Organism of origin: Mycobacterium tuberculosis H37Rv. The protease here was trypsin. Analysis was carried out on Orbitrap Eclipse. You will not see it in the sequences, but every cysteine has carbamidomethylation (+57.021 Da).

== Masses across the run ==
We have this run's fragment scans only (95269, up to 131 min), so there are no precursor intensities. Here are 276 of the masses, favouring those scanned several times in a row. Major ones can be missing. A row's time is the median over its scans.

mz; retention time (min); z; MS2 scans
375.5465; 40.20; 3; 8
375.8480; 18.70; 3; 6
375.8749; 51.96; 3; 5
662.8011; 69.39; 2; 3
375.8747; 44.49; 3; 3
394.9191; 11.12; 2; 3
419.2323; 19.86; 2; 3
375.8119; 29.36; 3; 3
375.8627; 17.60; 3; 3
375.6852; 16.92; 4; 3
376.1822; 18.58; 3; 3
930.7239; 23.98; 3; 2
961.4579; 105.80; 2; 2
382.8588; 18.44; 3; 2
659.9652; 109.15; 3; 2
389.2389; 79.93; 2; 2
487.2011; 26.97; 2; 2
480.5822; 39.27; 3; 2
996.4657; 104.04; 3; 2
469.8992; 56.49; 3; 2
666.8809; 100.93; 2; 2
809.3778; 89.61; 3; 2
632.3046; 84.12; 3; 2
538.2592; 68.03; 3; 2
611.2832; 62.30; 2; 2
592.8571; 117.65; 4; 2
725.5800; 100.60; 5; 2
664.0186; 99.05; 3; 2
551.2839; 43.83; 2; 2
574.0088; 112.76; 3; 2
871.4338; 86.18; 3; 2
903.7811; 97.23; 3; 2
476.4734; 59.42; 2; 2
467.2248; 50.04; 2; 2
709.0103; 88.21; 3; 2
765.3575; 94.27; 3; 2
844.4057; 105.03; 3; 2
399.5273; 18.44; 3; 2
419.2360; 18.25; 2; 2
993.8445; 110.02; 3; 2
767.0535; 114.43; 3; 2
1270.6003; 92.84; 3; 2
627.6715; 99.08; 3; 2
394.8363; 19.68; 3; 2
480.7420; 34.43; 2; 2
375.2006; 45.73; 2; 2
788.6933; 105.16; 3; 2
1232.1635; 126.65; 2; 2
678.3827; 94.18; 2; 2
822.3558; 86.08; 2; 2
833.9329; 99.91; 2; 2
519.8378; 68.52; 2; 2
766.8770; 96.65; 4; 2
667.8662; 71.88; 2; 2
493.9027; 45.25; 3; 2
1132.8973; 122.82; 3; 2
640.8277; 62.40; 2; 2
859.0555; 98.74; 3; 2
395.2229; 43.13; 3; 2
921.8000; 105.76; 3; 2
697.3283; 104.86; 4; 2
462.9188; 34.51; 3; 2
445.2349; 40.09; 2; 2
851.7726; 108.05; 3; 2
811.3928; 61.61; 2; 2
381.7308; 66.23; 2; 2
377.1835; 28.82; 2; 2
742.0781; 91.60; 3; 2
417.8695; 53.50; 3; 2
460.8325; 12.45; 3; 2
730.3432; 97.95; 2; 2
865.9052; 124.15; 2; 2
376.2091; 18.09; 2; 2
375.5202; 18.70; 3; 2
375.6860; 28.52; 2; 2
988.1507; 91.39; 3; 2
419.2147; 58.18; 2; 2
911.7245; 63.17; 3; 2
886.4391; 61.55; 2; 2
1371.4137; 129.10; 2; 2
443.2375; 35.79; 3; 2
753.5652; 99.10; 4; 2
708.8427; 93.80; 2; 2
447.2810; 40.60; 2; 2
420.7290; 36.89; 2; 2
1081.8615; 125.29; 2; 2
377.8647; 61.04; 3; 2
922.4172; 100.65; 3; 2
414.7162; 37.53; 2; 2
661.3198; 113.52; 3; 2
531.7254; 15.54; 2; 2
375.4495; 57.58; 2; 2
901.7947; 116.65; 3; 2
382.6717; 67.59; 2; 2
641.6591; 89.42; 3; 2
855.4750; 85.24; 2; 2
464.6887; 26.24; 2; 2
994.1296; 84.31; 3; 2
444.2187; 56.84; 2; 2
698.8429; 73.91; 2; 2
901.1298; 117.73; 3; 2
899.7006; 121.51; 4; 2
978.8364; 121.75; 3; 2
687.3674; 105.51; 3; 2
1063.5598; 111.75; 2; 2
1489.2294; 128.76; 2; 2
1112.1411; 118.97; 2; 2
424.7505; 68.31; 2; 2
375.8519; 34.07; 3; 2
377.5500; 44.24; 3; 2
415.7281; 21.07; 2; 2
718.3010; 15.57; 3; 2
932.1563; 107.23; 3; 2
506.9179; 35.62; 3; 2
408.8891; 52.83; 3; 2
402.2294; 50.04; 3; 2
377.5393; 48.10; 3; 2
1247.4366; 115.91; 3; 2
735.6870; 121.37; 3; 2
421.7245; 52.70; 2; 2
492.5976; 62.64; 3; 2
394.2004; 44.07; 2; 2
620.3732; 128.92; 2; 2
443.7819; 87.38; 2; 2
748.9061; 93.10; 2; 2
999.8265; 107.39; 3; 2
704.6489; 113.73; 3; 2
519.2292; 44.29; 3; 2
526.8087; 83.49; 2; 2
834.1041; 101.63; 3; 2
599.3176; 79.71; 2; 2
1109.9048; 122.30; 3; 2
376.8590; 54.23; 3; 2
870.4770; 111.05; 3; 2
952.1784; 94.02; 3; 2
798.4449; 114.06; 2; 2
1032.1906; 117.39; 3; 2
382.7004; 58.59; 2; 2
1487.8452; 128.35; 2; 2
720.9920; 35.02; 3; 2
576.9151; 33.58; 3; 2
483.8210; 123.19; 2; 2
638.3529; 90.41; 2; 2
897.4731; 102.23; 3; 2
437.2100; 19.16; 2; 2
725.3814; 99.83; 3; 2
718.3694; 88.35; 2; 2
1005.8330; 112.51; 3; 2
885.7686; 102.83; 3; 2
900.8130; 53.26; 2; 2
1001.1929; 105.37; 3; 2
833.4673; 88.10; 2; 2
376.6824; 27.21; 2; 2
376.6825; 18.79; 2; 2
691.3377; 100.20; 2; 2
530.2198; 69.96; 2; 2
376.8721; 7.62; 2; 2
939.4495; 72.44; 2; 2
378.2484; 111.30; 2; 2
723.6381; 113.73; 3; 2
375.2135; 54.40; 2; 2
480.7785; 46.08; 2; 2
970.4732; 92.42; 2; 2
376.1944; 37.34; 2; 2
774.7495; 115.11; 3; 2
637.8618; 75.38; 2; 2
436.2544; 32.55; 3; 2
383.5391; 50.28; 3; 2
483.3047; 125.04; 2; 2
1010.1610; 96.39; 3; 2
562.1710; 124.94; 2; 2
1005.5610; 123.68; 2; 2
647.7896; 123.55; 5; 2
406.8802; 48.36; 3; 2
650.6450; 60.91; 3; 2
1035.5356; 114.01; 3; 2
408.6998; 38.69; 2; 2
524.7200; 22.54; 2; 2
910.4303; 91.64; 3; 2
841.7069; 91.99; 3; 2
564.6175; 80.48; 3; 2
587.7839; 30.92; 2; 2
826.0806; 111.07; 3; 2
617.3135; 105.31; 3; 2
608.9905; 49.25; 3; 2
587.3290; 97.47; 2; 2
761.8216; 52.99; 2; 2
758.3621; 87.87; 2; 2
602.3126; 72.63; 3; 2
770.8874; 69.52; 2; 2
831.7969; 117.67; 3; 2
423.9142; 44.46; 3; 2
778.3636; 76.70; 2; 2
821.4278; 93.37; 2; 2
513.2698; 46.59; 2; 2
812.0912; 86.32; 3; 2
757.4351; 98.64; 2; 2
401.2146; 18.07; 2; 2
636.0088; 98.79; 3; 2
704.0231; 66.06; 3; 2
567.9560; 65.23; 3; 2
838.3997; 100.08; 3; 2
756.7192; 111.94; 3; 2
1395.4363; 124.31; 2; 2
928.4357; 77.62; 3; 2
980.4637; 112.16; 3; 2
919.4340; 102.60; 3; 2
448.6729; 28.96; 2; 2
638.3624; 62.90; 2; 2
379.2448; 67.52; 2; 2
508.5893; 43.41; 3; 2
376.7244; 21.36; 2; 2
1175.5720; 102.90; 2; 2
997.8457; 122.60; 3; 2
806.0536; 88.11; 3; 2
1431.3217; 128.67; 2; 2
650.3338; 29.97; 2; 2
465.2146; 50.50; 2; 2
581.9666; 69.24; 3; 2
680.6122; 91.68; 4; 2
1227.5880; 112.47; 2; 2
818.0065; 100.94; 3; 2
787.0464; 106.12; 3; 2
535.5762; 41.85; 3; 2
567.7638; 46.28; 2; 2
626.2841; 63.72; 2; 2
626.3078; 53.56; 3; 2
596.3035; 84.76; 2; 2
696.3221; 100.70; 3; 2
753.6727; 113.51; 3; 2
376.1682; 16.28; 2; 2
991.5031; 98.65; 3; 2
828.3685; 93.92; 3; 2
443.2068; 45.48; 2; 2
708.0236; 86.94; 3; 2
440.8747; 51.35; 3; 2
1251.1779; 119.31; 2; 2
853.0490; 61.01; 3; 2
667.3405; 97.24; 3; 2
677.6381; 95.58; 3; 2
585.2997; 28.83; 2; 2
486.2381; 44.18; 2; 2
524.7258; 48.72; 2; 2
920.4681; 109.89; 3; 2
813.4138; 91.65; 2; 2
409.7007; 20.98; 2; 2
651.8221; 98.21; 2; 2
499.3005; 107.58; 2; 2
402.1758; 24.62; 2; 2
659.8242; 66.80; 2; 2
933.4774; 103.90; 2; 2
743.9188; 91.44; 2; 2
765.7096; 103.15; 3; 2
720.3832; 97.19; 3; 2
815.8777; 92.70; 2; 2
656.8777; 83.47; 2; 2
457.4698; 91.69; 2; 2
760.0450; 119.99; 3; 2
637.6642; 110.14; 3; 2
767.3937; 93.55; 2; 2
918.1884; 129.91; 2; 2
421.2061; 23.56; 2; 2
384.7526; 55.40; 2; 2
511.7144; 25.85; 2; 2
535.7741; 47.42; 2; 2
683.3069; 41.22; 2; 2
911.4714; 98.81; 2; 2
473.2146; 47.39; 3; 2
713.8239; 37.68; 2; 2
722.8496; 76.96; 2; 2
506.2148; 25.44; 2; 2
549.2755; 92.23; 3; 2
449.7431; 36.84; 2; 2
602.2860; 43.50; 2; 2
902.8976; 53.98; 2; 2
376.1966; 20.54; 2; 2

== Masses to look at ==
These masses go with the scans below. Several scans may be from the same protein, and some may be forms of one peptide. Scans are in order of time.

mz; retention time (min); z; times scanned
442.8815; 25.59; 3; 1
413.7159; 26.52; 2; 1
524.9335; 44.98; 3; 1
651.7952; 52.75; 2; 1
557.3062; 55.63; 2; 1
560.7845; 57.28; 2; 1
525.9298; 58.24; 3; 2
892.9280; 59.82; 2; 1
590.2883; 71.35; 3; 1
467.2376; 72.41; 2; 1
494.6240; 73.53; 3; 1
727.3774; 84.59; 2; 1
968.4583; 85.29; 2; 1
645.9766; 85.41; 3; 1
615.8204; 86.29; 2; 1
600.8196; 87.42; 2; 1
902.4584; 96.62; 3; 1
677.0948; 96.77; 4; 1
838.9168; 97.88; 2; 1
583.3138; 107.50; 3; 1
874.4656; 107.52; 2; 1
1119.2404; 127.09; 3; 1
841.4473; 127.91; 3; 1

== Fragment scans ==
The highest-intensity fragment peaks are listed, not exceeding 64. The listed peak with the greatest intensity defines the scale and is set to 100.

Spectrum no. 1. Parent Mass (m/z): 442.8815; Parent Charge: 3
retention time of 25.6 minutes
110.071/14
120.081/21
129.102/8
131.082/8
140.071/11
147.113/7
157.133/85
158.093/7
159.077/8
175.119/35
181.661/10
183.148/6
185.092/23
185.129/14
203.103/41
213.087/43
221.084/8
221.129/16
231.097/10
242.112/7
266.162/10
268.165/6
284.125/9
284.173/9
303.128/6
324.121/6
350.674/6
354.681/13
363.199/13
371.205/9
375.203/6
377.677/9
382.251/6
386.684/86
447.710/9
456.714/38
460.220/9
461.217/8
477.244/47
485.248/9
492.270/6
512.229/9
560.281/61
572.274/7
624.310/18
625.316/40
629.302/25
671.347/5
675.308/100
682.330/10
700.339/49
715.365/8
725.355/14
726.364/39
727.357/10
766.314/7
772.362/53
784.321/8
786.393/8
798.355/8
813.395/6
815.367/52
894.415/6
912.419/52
Annotation:
147.113 y1
284.173 y2
371.205 y3
485.248 y4
629.302 y6
700.339 y7
350.674 y7++
815.367 y8
912.419 y9
456.714 y9++
185.129 b2
129.102 y1-H2O
266.162 y2-H2O
682.330 y7-H2O
894.415 y9-H2O
447.710 y9-H2O++
512.229 y10-H2O++
268.165 b3-H2O
157.133 a2
284.125 int PDA
110.071 imm(H)
Assignment: AITEPDAGSNSHK, very high, 99%
Source protein: Acyl-CoA dehydrogenase FadE12 (fadE12, P9WQG3)

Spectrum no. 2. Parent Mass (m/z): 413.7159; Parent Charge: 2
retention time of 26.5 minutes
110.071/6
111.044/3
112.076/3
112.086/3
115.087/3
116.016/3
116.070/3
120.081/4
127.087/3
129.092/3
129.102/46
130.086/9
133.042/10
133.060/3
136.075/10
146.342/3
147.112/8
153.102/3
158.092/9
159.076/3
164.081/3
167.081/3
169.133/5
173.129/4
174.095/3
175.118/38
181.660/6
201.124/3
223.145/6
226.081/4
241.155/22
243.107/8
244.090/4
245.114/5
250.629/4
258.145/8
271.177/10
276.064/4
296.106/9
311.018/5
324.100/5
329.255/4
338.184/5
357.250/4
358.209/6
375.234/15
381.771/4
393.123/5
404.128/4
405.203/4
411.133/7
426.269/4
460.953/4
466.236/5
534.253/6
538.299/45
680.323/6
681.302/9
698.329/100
Annotation:
175.118 y1
338.184 y2
698.329 y6
271.177 b3
158.092 y1-NH3
680.323 y6-H2O
681.302 y6-NH3
405.203 precursor-NH3++
112.086 imm(R-NH3)
136.075 imm(Y)
Assignment: KAAMSYR, high, 90%
Source protein: Conserved membrane protein of uncharacterized function (ERS027661_00818, A0A654ZRP6)

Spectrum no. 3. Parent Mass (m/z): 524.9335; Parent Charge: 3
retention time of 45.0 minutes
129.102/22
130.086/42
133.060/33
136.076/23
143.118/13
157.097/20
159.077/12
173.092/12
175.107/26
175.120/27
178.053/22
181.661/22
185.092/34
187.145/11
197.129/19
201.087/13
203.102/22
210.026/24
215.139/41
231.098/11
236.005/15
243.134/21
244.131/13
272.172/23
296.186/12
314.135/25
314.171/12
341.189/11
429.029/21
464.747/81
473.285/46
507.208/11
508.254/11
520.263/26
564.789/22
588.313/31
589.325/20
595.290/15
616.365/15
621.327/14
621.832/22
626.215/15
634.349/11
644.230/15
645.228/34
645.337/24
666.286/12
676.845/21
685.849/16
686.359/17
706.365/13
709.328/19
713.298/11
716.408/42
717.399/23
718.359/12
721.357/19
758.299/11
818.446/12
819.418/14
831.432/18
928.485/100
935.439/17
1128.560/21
Annotation:
175.120 y1
473.285 y5
588.313 y6
716.408 y7
831.432 y8
928.485 y9
464.747 y9++
1128.560 y11
564.789 y11++
621.327 y12++
685.849 y13++
203.102 b2
520.263 y10-H2O++
676.845 y13-H2O++
185.092 b2-H2O
314.135 b3-H2O
175.107 a2
173.092 int AE-CO
201.087 int AE
215.139 int EI-CO
231.098 int TE
243.134 int EI
244.131 int DK
314.171 int EIA
Assignment: TTEIAEPDKDGGALR, very high, 99%
Source protein: Putative citrate synthase 2 (citA, P9WPD3)

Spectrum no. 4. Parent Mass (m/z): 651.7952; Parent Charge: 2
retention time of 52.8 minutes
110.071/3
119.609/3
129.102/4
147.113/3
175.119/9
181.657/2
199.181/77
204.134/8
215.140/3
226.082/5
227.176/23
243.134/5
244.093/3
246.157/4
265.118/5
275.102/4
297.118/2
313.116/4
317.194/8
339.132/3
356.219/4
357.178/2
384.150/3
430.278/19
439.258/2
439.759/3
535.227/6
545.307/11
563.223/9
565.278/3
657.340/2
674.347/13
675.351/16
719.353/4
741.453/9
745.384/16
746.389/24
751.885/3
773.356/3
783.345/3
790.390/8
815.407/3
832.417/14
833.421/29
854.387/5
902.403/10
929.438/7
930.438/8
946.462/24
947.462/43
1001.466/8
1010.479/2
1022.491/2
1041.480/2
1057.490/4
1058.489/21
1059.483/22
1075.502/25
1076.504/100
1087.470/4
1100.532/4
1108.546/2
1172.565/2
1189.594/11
Annotation:
175.119 y1
246.157 y2
565.278 y5
783.345 y7
854.387 y8
1010.479 y10
719.353 y7-CH4SO
790.390 y8-CH4SO
275.102 b2-H2O
265.118 a2
Assignment: EYGVAAM[Oxidation]MTSAR, high, 85%; something unlisted, very low, 15%
Source protein: Acyl-CoA dehydrogenase FadE12 (fadE12, P9WQG3)
Probable second peptide in the scan: IIENSAEDLAAR, charge 2, m/z 651.34; its peaks: b2 227.176, y3 317.194, b3 356.219, y4 430.278, y5 545.307, y6 674.347, y7 745.384, y8 832.417, y9 946.462, y10 1075.502

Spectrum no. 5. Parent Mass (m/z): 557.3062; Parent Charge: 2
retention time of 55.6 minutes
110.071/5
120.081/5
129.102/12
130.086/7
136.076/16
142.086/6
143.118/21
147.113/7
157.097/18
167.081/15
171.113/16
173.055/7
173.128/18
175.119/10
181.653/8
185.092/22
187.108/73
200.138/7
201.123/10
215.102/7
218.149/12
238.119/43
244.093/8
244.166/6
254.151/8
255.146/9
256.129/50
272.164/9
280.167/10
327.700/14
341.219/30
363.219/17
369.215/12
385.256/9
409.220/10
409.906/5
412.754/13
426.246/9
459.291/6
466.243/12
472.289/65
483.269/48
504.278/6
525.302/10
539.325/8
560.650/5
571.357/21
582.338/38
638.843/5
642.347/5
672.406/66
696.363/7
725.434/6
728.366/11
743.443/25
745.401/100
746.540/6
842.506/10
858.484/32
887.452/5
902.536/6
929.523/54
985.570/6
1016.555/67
Annotation:
175.119 y1
426.246 y4
483.269 y5
582.338 y6
745.401 y7
858.484 y8
929.523 y9
1016.555 y10
185.092 b2
256.129 b3
369.215 b4
255.146 y2-NH3
409.220 y4-NH3
466.243 y5-NH3
167.081 b2-H2O
238.119 b3-H2O
157.097 a2
341.219 a4
254.151 int VGP
136.076 imm(Y)
Assignment: PSAIYVGPGPR, very high, 99%
Source protein: Putative citrate synthase 2 (citA, P9WPD3)

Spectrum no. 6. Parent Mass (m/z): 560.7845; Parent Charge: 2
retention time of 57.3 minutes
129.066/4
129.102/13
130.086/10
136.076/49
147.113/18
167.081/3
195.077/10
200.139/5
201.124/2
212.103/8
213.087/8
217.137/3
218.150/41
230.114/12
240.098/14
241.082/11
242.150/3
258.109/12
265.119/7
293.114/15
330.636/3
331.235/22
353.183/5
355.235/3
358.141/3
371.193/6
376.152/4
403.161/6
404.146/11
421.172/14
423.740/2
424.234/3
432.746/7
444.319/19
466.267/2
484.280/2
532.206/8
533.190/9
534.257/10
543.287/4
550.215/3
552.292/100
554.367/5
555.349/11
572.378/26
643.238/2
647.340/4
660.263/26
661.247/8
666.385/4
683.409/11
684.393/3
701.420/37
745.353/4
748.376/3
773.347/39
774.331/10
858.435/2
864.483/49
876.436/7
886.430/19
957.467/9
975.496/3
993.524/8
Annotation:
748.376 y8
876.436 y10
858.435 y10-H2O
217.137 a2
Assignment: IMGAASAVGMGR, low, 60%; something unlisted, low, 40%
Source protein: Acyl-CoA dehydrogenase FadE12 (fadE12, P9WQG3), if the peptide is right
Probable second peptide in the scan: QEYEQLIAK, charge 2, m/z 561.30; its peaks: y1 147.113, y2 218.150, b2 258.109, y3 331.235, b3 421.172, y4 444.319, b4 550.215, y5 572.378, y6 701.420, y7 864.483, y8 993.524

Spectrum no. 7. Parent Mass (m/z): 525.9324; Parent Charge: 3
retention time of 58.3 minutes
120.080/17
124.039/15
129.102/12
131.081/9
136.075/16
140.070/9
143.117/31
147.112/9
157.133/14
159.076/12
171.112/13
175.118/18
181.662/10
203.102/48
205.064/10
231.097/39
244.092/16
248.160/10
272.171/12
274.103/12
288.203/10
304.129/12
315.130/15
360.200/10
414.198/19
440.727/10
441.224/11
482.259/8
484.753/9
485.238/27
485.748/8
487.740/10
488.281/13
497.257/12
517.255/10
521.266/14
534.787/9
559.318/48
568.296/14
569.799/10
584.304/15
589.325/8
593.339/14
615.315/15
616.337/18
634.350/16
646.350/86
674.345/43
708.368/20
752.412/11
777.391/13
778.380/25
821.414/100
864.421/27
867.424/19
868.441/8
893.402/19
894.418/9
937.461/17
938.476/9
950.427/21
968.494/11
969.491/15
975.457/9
Annotation:
147.112 y1
248.160 y2
589.325 y6
646.350 y7
777.391 y8
864.421 y9
171.112 b2
414.198 b4
485.238 b5
584.304 b6
129.102 y1-H2O
975.457 y10-NH3
487.740 y10-H2O++
143.117 a2
315.130 int DQA
Assignment: AVDQAVQSMGGNGLTK, very high, 99%
Source protein: Acyl-CoA dehydrogenase FadE12 (fadE12, P9WQG3)
Probable second peptide in the scan: TEFDAAEIR, charge 2, m/z 526.26; its peaks: y1 175.118, b2 231.097, y2 288.203, y4 488.281, y5 559.318, y6 674.345, y7 821.414

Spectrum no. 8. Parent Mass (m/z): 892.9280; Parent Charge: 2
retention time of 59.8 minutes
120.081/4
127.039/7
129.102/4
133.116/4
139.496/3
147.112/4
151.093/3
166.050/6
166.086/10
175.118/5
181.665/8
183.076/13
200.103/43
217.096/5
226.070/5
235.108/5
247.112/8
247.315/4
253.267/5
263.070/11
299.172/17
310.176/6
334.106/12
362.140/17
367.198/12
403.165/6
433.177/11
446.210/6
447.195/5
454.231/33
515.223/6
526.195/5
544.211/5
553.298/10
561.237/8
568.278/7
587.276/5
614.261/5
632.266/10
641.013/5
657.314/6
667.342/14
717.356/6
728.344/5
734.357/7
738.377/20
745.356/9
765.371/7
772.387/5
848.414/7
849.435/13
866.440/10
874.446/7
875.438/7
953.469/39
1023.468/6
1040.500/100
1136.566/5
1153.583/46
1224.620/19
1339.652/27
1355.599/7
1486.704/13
Annotation:
147.112 y1
310.176 y2
367.198 y3
454.231 y4
553.298 y5
667.342 y6
738.377 y7
866.440 y8
953.469 y9
1040.500 y10
1153.583 y11
1224.620 y12
1339.652 y13
200.103 b2
299.172 b3
446.210 b4
561.237 b5
632.266 b6
745.356 b7
129.102 y1-H2O
1023.468 y10-NH3
1136.566 y11-NH3
183.076 b2-NH3
544.211 b5-NH3
614.261 b6-H2O
717.356 a7
247.112 int VM[Oxidation]
263.070 int M[Oxidation]D
334.106 int M[Oxidation]DA
362.140 int VM[Oxidation]D
433.177 int VM[Oxidation]DA
447.195 int M[Oxidation]DAL
Assignment: AQVM[Oxidation]DALSSQANVSGYK, very high, 99%
Source protein: NAD(P) transhydrogenase subunit alpha part 1 (pntAa, P96832)

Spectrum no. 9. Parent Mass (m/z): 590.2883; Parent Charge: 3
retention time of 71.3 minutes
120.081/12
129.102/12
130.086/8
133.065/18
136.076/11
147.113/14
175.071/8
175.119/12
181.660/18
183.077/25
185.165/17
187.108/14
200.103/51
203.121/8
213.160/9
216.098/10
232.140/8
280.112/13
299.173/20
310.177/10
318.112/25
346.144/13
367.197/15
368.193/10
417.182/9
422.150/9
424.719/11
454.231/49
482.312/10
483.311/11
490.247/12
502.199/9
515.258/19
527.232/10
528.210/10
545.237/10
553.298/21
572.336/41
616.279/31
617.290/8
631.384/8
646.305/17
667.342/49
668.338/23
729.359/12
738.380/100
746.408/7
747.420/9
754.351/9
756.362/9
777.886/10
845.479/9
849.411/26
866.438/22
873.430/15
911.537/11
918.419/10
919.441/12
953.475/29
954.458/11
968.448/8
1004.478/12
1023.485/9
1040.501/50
Compared with scan 8, this peptide measures about 16.00 Da lighter. Recurring here: scan 8's y3, y4, y5, y6, y7, y8, y9 and y10. Shifted by that mass: that scan's b5 to 545.237, b6 to 616.279, b7 to 729.359.
Annotation:
147.113 y1
310.177 y2
367.197 y3
454.231 y4
553.298 y5
667.342 y6
738.380 y7
866.438 y8
953.475 y9
1040.501 y10
849.411 y16++
200.103 b2
299.173 b3
545.237 b5
616.279 b6
729.359 b7
129.102 y1-H2O
130.086 y1-NH3
424.719 y8-H2O++
1023.485 y10-NH3
183.077 b2-NH3
527.232 b5-H2O
528.210 b5-NH3
175.071 int SS
187.108 int VS
216.098 int SQ
318.112 int MDA
346.144 int VMD
417.182 int VMDA
136.076 imm(Y)
Assignment: AQVMDALSSQANVSGYK, very high, 99%
Source protein: NAD(P) transhydrogenase subunit alpha part 1 (pntAa, P96832)

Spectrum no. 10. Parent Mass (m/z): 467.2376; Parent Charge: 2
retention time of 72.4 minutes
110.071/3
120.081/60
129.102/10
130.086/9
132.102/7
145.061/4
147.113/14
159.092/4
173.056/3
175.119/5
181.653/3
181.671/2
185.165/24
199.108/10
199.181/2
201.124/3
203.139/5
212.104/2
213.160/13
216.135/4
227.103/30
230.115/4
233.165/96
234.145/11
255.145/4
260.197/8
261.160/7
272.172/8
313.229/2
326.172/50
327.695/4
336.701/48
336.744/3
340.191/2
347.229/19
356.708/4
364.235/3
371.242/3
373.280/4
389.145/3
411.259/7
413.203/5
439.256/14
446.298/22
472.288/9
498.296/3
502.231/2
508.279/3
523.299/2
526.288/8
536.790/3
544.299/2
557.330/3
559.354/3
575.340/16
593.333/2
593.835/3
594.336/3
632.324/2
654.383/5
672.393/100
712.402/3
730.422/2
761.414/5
Annotation:
147.113 y1
260.197 y2
373.280 y3
559.354 y4
761.414 y6
173.056 b2
129.102 y1-H2O
130.086 y1-NH3
145.061 a2
159.092 imm(W)
Assignment: DGSDWIIK, high, 90%
Source protein: Acyl-CoA dehydrogenase FadE12 (fadE12, P9WQG3)
Probable second peptide in the scan: FIPEVLSK, charge 2, m/z 466.78; its peaks: y2 234.145, b2 261.160, y3 347.229, y4 446.298, y5 575.340, y6 672.393

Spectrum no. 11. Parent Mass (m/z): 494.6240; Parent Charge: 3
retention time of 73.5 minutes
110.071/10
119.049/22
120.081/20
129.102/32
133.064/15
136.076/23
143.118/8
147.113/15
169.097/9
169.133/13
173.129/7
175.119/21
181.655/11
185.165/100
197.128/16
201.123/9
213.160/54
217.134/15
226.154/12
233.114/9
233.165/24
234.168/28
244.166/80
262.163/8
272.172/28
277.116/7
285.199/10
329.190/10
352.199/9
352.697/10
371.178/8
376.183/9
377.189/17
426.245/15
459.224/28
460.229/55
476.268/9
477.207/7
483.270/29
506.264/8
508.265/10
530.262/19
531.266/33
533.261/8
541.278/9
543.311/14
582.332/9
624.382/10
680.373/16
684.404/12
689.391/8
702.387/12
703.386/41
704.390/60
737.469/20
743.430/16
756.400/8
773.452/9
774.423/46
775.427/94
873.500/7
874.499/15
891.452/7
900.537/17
Against scan 5, the neutral mass is about 368.25 Da heavier. Recurring here: that scan's y1, y4, y5 and y6. Moved by the same mass: that scan's b3 to 624.382 (b6 here), b4 to 737.469 (b7 here).
Annotation:
175.119 y1
272.172 y2
329.190 y3
426.245 y4
483.270 y5
582.332 y6
213.160 b2
624.382 b6
737.469 b7
900.537 b8
185.165 a2
136.076 imm(Y)
Assignment: LVRPSAIYVGPGPR, very high, 99%
Source protein: Putative citrate synthase 2 (citA, P9WPD3)

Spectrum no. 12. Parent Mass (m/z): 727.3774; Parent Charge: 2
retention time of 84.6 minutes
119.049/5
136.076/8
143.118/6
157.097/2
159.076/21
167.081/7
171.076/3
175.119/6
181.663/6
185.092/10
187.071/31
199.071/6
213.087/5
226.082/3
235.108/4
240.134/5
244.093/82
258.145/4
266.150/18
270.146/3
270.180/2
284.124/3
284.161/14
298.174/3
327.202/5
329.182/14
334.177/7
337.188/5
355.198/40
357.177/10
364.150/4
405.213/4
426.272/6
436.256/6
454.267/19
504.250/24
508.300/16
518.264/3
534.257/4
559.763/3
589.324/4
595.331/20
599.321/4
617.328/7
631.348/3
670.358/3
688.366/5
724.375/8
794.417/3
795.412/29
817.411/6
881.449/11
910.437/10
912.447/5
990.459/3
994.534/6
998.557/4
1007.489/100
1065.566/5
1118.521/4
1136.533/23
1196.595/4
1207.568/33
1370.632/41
Annotation:
175.119 y1
631.348 y6
794.417 y7
881.449 y8
994.534 y9
1065.566 y10
1196.595 y11
159.076 b2
258.145 b3
240.134 b3-H2O
136.076 imm(Y)
Assignment: ASVMALSYVAQSAR, high, 90%
Source protein: Putative citrate synthase 2 (citA, P9WPD3)
Probable second peptide in the scan: DAGLPSVAVYAEPDAESPHVR, charge 3, m/z 727.36; its peaks: b2 187.071, b3 244.093, b4 357.177, y4 508.300, y5 595.331, y6 724.375, y7 795.412, y8 910.437, y9 1007.489, y10 1136.533, y11 1207.568, y12 1370.632

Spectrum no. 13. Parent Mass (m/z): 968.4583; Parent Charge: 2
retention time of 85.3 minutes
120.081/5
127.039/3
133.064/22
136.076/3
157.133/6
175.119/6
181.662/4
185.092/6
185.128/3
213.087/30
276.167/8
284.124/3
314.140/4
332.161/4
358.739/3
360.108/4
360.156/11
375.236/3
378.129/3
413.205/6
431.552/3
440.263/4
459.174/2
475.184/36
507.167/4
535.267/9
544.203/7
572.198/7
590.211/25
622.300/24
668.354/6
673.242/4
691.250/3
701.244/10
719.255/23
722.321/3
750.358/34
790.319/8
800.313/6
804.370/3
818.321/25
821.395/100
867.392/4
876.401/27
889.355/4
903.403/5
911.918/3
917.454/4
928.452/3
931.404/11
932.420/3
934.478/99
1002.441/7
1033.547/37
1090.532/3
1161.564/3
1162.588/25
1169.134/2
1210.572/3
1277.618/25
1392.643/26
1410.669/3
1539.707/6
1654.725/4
Annotation:
175.119 y1
276.167 y2
375.236 y3
535.267 y4
622.300 y5
750.358 y6
821.395 y7
934.478 y8
1033.547 y9
1162.588 y10
1277.618 y11
1392.643 y12
1539.707 y13
1654.725 y14
876.401 y15++
911.918 y16++
185.128 b2
1002.441 b9
804.370 y7-NH3
917.454 y8-NH3
867.392 y15-H2O++
903.403 y16-NH3++
157.133 a2
185.092 int PD-CO
213.087 int PD
284.124 int APD
360.156 int PDF
378.129 int DFD
459.174 int DDEV
475.184 int PDFD
590.211 int PDFDD
719.255 int PDFDDE
120.081 imm(F)
Assignment: LAPDFDDEVIAQSCVTR, very high, 99%
Source protein: NAD(P) transhydrogenase subunit alpha part 1 (pntAa, P96832)

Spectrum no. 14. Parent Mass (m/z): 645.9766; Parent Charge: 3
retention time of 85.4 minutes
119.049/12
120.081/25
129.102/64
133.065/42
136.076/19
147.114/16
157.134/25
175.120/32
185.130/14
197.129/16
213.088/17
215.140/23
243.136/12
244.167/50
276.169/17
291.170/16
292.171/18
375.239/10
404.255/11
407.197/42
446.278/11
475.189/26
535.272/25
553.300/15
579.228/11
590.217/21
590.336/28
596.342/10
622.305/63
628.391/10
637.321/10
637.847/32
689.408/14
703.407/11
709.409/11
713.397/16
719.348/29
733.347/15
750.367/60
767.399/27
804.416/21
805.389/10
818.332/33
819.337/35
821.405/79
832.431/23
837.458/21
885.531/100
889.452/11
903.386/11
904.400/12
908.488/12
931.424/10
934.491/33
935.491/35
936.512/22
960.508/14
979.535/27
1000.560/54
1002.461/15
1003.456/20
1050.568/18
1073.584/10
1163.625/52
The same neutral mass as scan 13, at another charge and at about the same time. Recurring here: that scan's y1, y2, y3, y4, y5, y6, y7 and y8.
Annotation:
175.120 y1
276.169 y2
375.239 y3
535.272 y4
622.305 y5
750.367 y6
821.405 y7
934.491 y8
185.130 b2
903.386 b8
1002.461 b9
733.347 y6-NH3
157.134 a2
475.189 int PDFD
590.217 int PDFDD
120.081 imm(F)
935.491 y8 13C
Assignment: LAPDFDDEVIAQSCVTR, very high, 99%
Source protein: NAD(P) transhydrogenase subunit alpha part 1 (pntAa, P96832)

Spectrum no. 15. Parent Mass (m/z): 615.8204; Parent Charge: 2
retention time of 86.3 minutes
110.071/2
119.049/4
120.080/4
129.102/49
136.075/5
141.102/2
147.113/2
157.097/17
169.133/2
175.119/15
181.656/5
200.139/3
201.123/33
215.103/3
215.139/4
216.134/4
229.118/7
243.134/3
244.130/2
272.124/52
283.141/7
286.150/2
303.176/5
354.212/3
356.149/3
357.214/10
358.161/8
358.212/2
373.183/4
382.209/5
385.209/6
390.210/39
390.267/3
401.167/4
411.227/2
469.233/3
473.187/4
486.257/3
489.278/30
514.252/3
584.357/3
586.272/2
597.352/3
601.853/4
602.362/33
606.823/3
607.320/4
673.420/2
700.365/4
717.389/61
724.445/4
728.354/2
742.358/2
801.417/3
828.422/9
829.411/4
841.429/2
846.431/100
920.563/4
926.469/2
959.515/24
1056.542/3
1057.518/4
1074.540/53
Annotation:
175.119 y1
303.176 y2
390.210 y3
489.278 y4
602.362 y5
717.389 y6
846.431 y7
959.515 y8
1074.540 y9
157.097 b2
272.124 b3
385.209 b4
514.252 b5
742.358 b7
841.429 b8
286.150 y2-NH3
373.183 y3-NH3
700.365 y6-NH3
828.422 y7-H2O
829.411 y7-NH3
1057.518 y9-NH3
129.102 a2
244.130 a3
357.214 a4
486.257 a5
201.123 int DI-CO
215.103 int VD
215.139 int IE-CO
229.118 int DI
243.134 int IE
358.161 int DIE
473.187 int DIED
Assignment: GVDIEDLVSQR, very high, 99%
Source protein: Putative citrate synthase 2 (citA, P9WPD3)

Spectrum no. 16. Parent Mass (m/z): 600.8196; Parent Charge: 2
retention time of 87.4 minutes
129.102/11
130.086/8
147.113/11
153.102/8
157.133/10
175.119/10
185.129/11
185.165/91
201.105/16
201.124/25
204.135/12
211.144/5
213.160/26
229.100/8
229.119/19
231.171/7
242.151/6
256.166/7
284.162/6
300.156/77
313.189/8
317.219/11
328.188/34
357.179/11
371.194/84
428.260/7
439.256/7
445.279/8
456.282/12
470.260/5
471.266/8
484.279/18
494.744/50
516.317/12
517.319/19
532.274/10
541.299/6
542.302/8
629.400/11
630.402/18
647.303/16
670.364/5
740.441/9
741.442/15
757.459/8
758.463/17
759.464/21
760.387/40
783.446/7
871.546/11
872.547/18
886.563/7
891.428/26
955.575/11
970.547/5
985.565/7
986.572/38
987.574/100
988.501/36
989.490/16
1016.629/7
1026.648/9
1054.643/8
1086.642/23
Annotation:
175.119 y1
532.274 y4
647.303 y5
760.387 y6
891.428 y7
494.744 y8++
213.160 b2
185.165 a2
Assignment: VLPMLDEVER, very high, 99%
Source protein: Putative citrate synthase 2 (citA, P9WPD3)
Probable second peptide in the scan: IVDIQLAQLGK, charge 2, m/z 599.36; its peaks: y1 147.113, y2 204.135, y3 317.219, b3 328.188, y4 445.279, y5 516.317, y6 629.400, y7 757.459, y9 985.565

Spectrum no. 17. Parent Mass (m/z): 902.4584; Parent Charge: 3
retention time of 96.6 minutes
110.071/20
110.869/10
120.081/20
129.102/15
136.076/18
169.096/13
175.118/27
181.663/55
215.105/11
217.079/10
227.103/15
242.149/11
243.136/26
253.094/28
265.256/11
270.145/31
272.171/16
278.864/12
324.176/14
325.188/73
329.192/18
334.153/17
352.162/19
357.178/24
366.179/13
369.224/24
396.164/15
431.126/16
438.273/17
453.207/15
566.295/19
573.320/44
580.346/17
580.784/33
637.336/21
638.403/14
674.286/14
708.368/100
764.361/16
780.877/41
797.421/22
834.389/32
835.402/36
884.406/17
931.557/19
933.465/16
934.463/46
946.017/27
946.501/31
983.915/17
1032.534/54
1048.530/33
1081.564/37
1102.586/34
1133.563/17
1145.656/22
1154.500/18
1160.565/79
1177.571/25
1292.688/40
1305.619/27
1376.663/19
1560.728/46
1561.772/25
Annotation:
934.463 y8
1160.565 y10
580.784 y10++
1560.728 y14
780.877 y14++
253.094 b2
352.162 b3
453.207 b4
566.295 b5
637.336 b6
708.368 b7
1032.534 b10
573.320 b11++
129.102 y1-H2O
334.153 b3-H2O
270.145 int PAT
325.188 int PLN
438.273 int PLNL
110.071 imm(H)
136.076 imm(Y)
Assignment: HDVTIAAPLNLPATMPEHASELYSK, high, 90%
Source protein: NAD(P) transhydrogenase subunit alpha part 1 (pntAa, P96832)

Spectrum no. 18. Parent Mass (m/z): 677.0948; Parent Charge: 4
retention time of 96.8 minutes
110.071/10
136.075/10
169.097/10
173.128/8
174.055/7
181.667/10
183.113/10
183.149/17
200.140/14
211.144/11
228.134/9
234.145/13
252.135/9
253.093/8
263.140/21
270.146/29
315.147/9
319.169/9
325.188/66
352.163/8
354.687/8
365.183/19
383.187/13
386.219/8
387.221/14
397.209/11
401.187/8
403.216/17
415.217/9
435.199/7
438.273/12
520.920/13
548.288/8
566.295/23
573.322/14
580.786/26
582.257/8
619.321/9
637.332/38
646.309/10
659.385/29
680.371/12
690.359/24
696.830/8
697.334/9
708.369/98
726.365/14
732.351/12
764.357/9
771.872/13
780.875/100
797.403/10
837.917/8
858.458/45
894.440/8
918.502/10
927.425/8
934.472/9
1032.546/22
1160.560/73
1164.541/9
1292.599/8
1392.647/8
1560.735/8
Same neutral mass as scan 17, at another charge and at about the same time. The peaks in common include that scan's b7, b10, b11++, y8, y10, y10++, y14 and y14++.
Annotation:
234.145 y2
397.209 y3
726.365 y6
797.403 y7
934.472 y8
1160.560 y10
580.786 y10++
646.309 y11++
1392.647 y12
696.830 y12++
732.351 y13++
1560.735 y14
780.875 y14++
520.920 y14+++
894.440 y16++
690.359 y19+++
253.093 b2
352.163 b3
566.295 b5
637.332 b6
319.169 b6++
708.369 b7
354.687 b7++
403.216 b8++
918.502 b9
1032.546 b10
573.322 b11++
771.872 y14-H2O++
435.199 b4-H2O
548.288 b5-H2O
619.321 b6-H2O
680.371 a7
169.097 int AP
183.149 int PL-CO
200.140 int LN-CO
211.144 int PL
228.134 int LN
252.135 int PAT-H2O
270.146 int PAT
325.188 int PLN
401.187 int PATM
438.273 int PLNL
110.071 imm(H)
136.075 imm(Y)
697.334 y12++ 13C
Assignment: HDVTIAAPLNLPATMPEHASELYSK, very high, 99%
Source protein: NAD(P) transhydrogenase subunit alpha part 1 (pntAa, P96832)

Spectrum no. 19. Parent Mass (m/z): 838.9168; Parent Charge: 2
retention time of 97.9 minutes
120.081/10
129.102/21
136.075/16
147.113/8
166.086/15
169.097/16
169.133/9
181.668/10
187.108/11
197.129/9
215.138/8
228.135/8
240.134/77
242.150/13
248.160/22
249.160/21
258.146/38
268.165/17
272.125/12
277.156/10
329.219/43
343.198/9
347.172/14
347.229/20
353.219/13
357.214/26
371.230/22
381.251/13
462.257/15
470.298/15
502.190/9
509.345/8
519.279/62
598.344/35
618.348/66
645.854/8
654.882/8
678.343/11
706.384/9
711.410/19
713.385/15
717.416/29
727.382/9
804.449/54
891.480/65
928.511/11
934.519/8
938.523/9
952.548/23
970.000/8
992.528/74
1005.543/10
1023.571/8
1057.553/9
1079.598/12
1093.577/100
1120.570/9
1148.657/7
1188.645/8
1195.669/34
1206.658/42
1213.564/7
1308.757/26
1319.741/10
Annotation:
166.086 y1
1005.543 y10
502.190 b5
1213.564 b13
347.172 y3-H2O
120.081 imm(F)
Assignment: NADNSIGALTQAGVQAF, low, 50%; something unlisted, low, 50%
Source protein: NAD(P) transhydrogenase subunit alpha part 1 (pntAa, P96832), if the peptide is right

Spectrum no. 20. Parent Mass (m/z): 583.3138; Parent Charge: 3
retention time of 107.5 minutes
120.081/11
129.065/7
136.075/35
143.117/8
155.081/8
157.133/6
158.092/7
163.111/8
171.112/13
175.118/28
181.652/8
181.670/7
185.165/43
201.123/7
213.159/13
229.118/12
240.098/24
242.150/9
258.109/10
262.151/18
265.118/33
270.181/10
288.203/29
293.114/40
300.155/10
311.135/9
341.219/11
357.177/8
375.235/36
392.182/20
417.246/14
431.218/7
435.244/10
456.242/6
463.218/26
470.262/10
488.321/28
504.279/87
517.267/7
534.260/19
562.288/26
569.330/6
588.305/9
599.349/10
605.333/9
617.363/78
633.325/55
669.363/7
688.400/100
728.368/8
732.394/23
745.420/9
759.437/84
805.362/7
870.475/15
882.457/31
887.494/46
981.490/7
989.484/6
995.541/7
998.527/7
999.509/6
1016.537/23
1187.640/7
Annotation:
175.118 y1
288.203 y2
417.246 y3
504.279 y4
617.363 y5
688.400 y6
759.437 y7
887.494 y8
1016.537 y9
293.114 b2
392.182 b3
463.218 b4
562.288 b5
633.325 b6
732.394 b7
158.092 y1-NH3
599.349 y5-H2O
870.475 y8-NH3
435.244 y8-H2O++
998.527 y9-H2O
999.509 y9-NH3
265.118 a2
605.333 a6
143.117 int VA-CO
171.112 int VA
201.123 int LS
229.118 int EV
240.098 int EQ-H2O
242.150 int AVA
258.109 int EQ
270.181 int VAV
300.155 int EVA
341.219 int VAVA
357.177 int VEQ
136.075 imm(Y)
Assignment: YEVAVAVEQAALSELR, very high, 99%
Source protein: Putative citrate synthase 2 (citA, P9WPD3)

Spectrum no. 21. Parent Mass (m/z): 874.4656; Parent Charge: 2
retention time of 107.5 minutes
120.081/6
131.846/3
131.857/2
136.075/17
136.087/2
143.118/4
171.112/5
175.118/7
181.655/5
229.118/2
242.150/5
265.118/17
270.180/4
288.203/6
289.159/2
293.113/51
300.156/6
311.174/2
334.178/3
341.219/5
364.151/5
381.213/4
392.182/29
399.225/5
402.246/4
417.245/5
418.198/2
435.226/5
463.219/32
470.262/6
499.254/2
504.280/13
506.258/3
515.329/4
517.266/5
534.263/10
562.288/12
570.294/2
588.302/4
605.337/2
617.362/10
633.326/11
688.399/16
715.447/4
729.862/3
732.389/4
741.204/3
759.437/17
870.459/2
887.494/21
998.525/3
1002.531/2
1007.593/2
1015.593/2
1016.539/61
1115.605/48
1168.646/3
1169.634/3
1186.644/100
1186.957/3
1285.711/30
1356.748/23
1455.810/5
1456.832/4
Same neutral mass as scan 20, in a different charge state and at about the same time. The peaks in common include that scan's y2, y3, y4, y5, y6, y7, y8 and y9.
Annotation:
175.118 y1
288.203 y2
417.245 y3
504.280 y4
617.362 y5
688.399 y6
759.437 y7
887.494 y8
1016.539 y9
1115.605 y10
1186.644 y11
1285.711 y12
1356.748 y13
1455.810 y14
293.113 b2
392.182 b3
463.219 b4
562.288 b5
633.326 b6
732.389 b7
998.525 y9-H2O
265.118 a2
435.226 a4
143.118 int VA-CO
171.112 int VA
229.118 int EV
242.150 int AVA
270.180 int VAV
300.156 int EVA
341.219 int VAVA
399.225 int EVAV
136.075 imm(Y)
Assignment: YEVAVAVEQAALSELR, very high, 99%
Source protein: Putative citrate synthase 2 (citA, P9WPD3)

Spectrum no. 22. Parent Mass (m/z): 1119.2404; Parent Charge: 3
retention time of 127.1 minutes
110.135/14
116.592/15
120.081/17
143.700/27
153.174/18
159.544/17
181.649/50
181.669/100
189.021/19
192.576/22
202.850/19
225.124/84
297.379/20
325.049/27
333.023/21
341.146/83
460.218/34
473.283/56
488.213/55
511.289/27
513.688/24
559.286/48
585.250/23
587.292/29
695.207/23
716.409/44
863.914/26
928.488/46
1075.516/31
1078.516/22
Annotation:
473.283 y5
716.409 y7
928.488 b8
225.124 b2-H2O
341.146 int PEN
488.213 int PENF
120.081 imm(F)
Assignment: [Acetyl]-TVVPENFVPGLDGVVAFTTEIAEPDKDGGALR, low, 60%; something unlisted, low, 40%
Source protein: Putative citrate synthase 2 (citA, P9WPD3), if the peptide is right

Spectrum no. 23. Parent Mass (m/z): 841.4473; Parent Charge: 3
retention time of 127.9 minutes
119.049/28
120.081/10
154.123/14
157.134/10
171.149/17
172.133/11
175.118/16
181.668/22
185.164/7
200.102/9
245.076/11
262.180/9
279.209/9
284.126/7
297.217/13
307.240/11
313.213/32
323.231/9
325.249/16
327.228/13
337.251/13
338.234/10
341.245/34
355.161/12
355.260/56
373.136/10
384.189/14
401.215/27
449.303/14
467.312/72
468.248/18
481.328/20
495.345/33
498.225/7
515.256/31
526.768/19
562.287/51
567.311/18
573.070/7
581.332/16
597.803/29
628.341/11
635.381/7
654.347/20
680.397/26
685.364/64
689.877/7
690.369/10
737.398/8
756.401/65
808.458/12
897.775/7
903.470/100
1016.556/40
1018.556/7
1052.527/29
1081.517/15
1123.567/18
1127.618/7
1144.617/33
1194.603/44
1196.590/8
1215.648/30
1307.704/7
Annotation:
175.118 y1
401.215 y3
515.256 y4
628.341 y5
685.364 y6
756.401 y7
903.470 y8
1016.556 y9
1144.617 y10
1215.648 y11
468.248 b5
581.332 b6
680.397 b7
808.458 b9
1052.527 b11
1123.567 b12
1194.603 b13
384.189 y3-NH3
200.102 int AQ
245.076 int ED
284.126 int PAD
355.161 int PADA
373.136 int GAED
567.311 int PADALV
120.081 imm(F)
Assignment: LPADALVGAEDAAIAQLFAGLNPER, very high, 98%
Source protein: Acyl-CoA dehydrogenase FadE12 (fadE12, P9WQG3)

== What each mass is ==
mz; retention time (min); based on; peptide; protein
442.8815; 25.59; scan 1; AITEPDAGSNSHK; fadE12
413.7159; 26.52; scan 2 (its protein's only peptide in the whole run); KAAMSYR; Conserved membrane protein of uncharacterized function (A0A654ZRP6) (rests on one peptide)
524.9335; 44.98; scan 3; TTEIAEPDKDGGALR; citA
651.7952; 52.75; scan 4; EYGVAAM[Oxidation]MTSAR; fadE12
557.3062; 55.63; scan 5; PSAIYVGPGPR; citA
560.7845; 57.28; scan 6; IMGAASAVGMGR (uncertain); fadE12, if the peptide is right
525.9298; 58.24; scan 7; AVDQAVQSMGGNGLTK; fadE12
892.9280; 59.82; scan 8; AQVM[Oxidation]DALSSQANVSGYK; pntAa
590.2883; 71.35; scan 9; AQVMDALSSQANVSGYK; pntAa
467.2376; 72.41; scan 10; DGSDWIIK; fadE12
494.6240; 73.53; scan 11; LVRPSAIYVGPGPR; citA
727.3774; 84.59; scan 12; ASVMALSYVAQSAR; citA
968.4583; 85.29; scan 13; LAPDFDDEVIAQSCVTR; pntAa
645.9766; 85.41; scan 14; LAPDFDDEVIAQSCVTR; pntAa
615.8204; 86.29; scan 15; GVDIEDLVSQR; citA
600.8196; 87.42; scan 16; VLPMLDEVER; citA
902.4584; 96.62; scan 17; HDVTIAAPLNLPATMPEHASELYSK; pntAa
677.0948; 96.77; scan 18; HDVTIAAPLNLPATMPEHASELYSK; pntAa
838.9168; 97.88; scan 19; NADNSIGALTQAGVQAF (uncertain); pntAa, if the peptide is right
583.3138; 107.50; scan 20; YEVAVAVEQAALSELR; citA
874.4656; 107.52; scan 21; YEVAVAVEQAALSELR; citA
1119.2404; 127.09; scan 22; [Acetyl]-TVVPENFVPGLDGVVAFTTEIAEPDKDGGALR (uncertain); citA, if the peptide is right
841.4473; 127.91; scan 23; LPADALVGAEDAAIAQLFAGLNPER; fadE12

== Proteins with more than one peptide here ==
- Scans 1, 4, 7, 10 and 23: 5 peptides of Acyl-CoA dehydrogenase FadE12 (fadE12, P9WQG3). These scans cover residues 126-138, 146-153, 221-245 and 334-361 of its 388 residues. Scan 6 may belong here too.
- Scans 3, 5, 11, 12, 15, 16, 20 and 21: 7 peptides of Putative citrate synthase 2 (citA, P9WPD3). These scans cover residues 19-33, 36-46, 115-128, 218-227, 275-290 and 345-358 of its 373 residues. Scan 22 may belong here too.
- Scans 8, 9, 13, 14, 17 and 18: 3 peptides of NAD(P) transhydrogenase subunit alpha part 1 (pntAa, P96832). These scans cover residues 129-145, 307-331 and 346-362 of its 366 residues. Scan 19 may belong here too.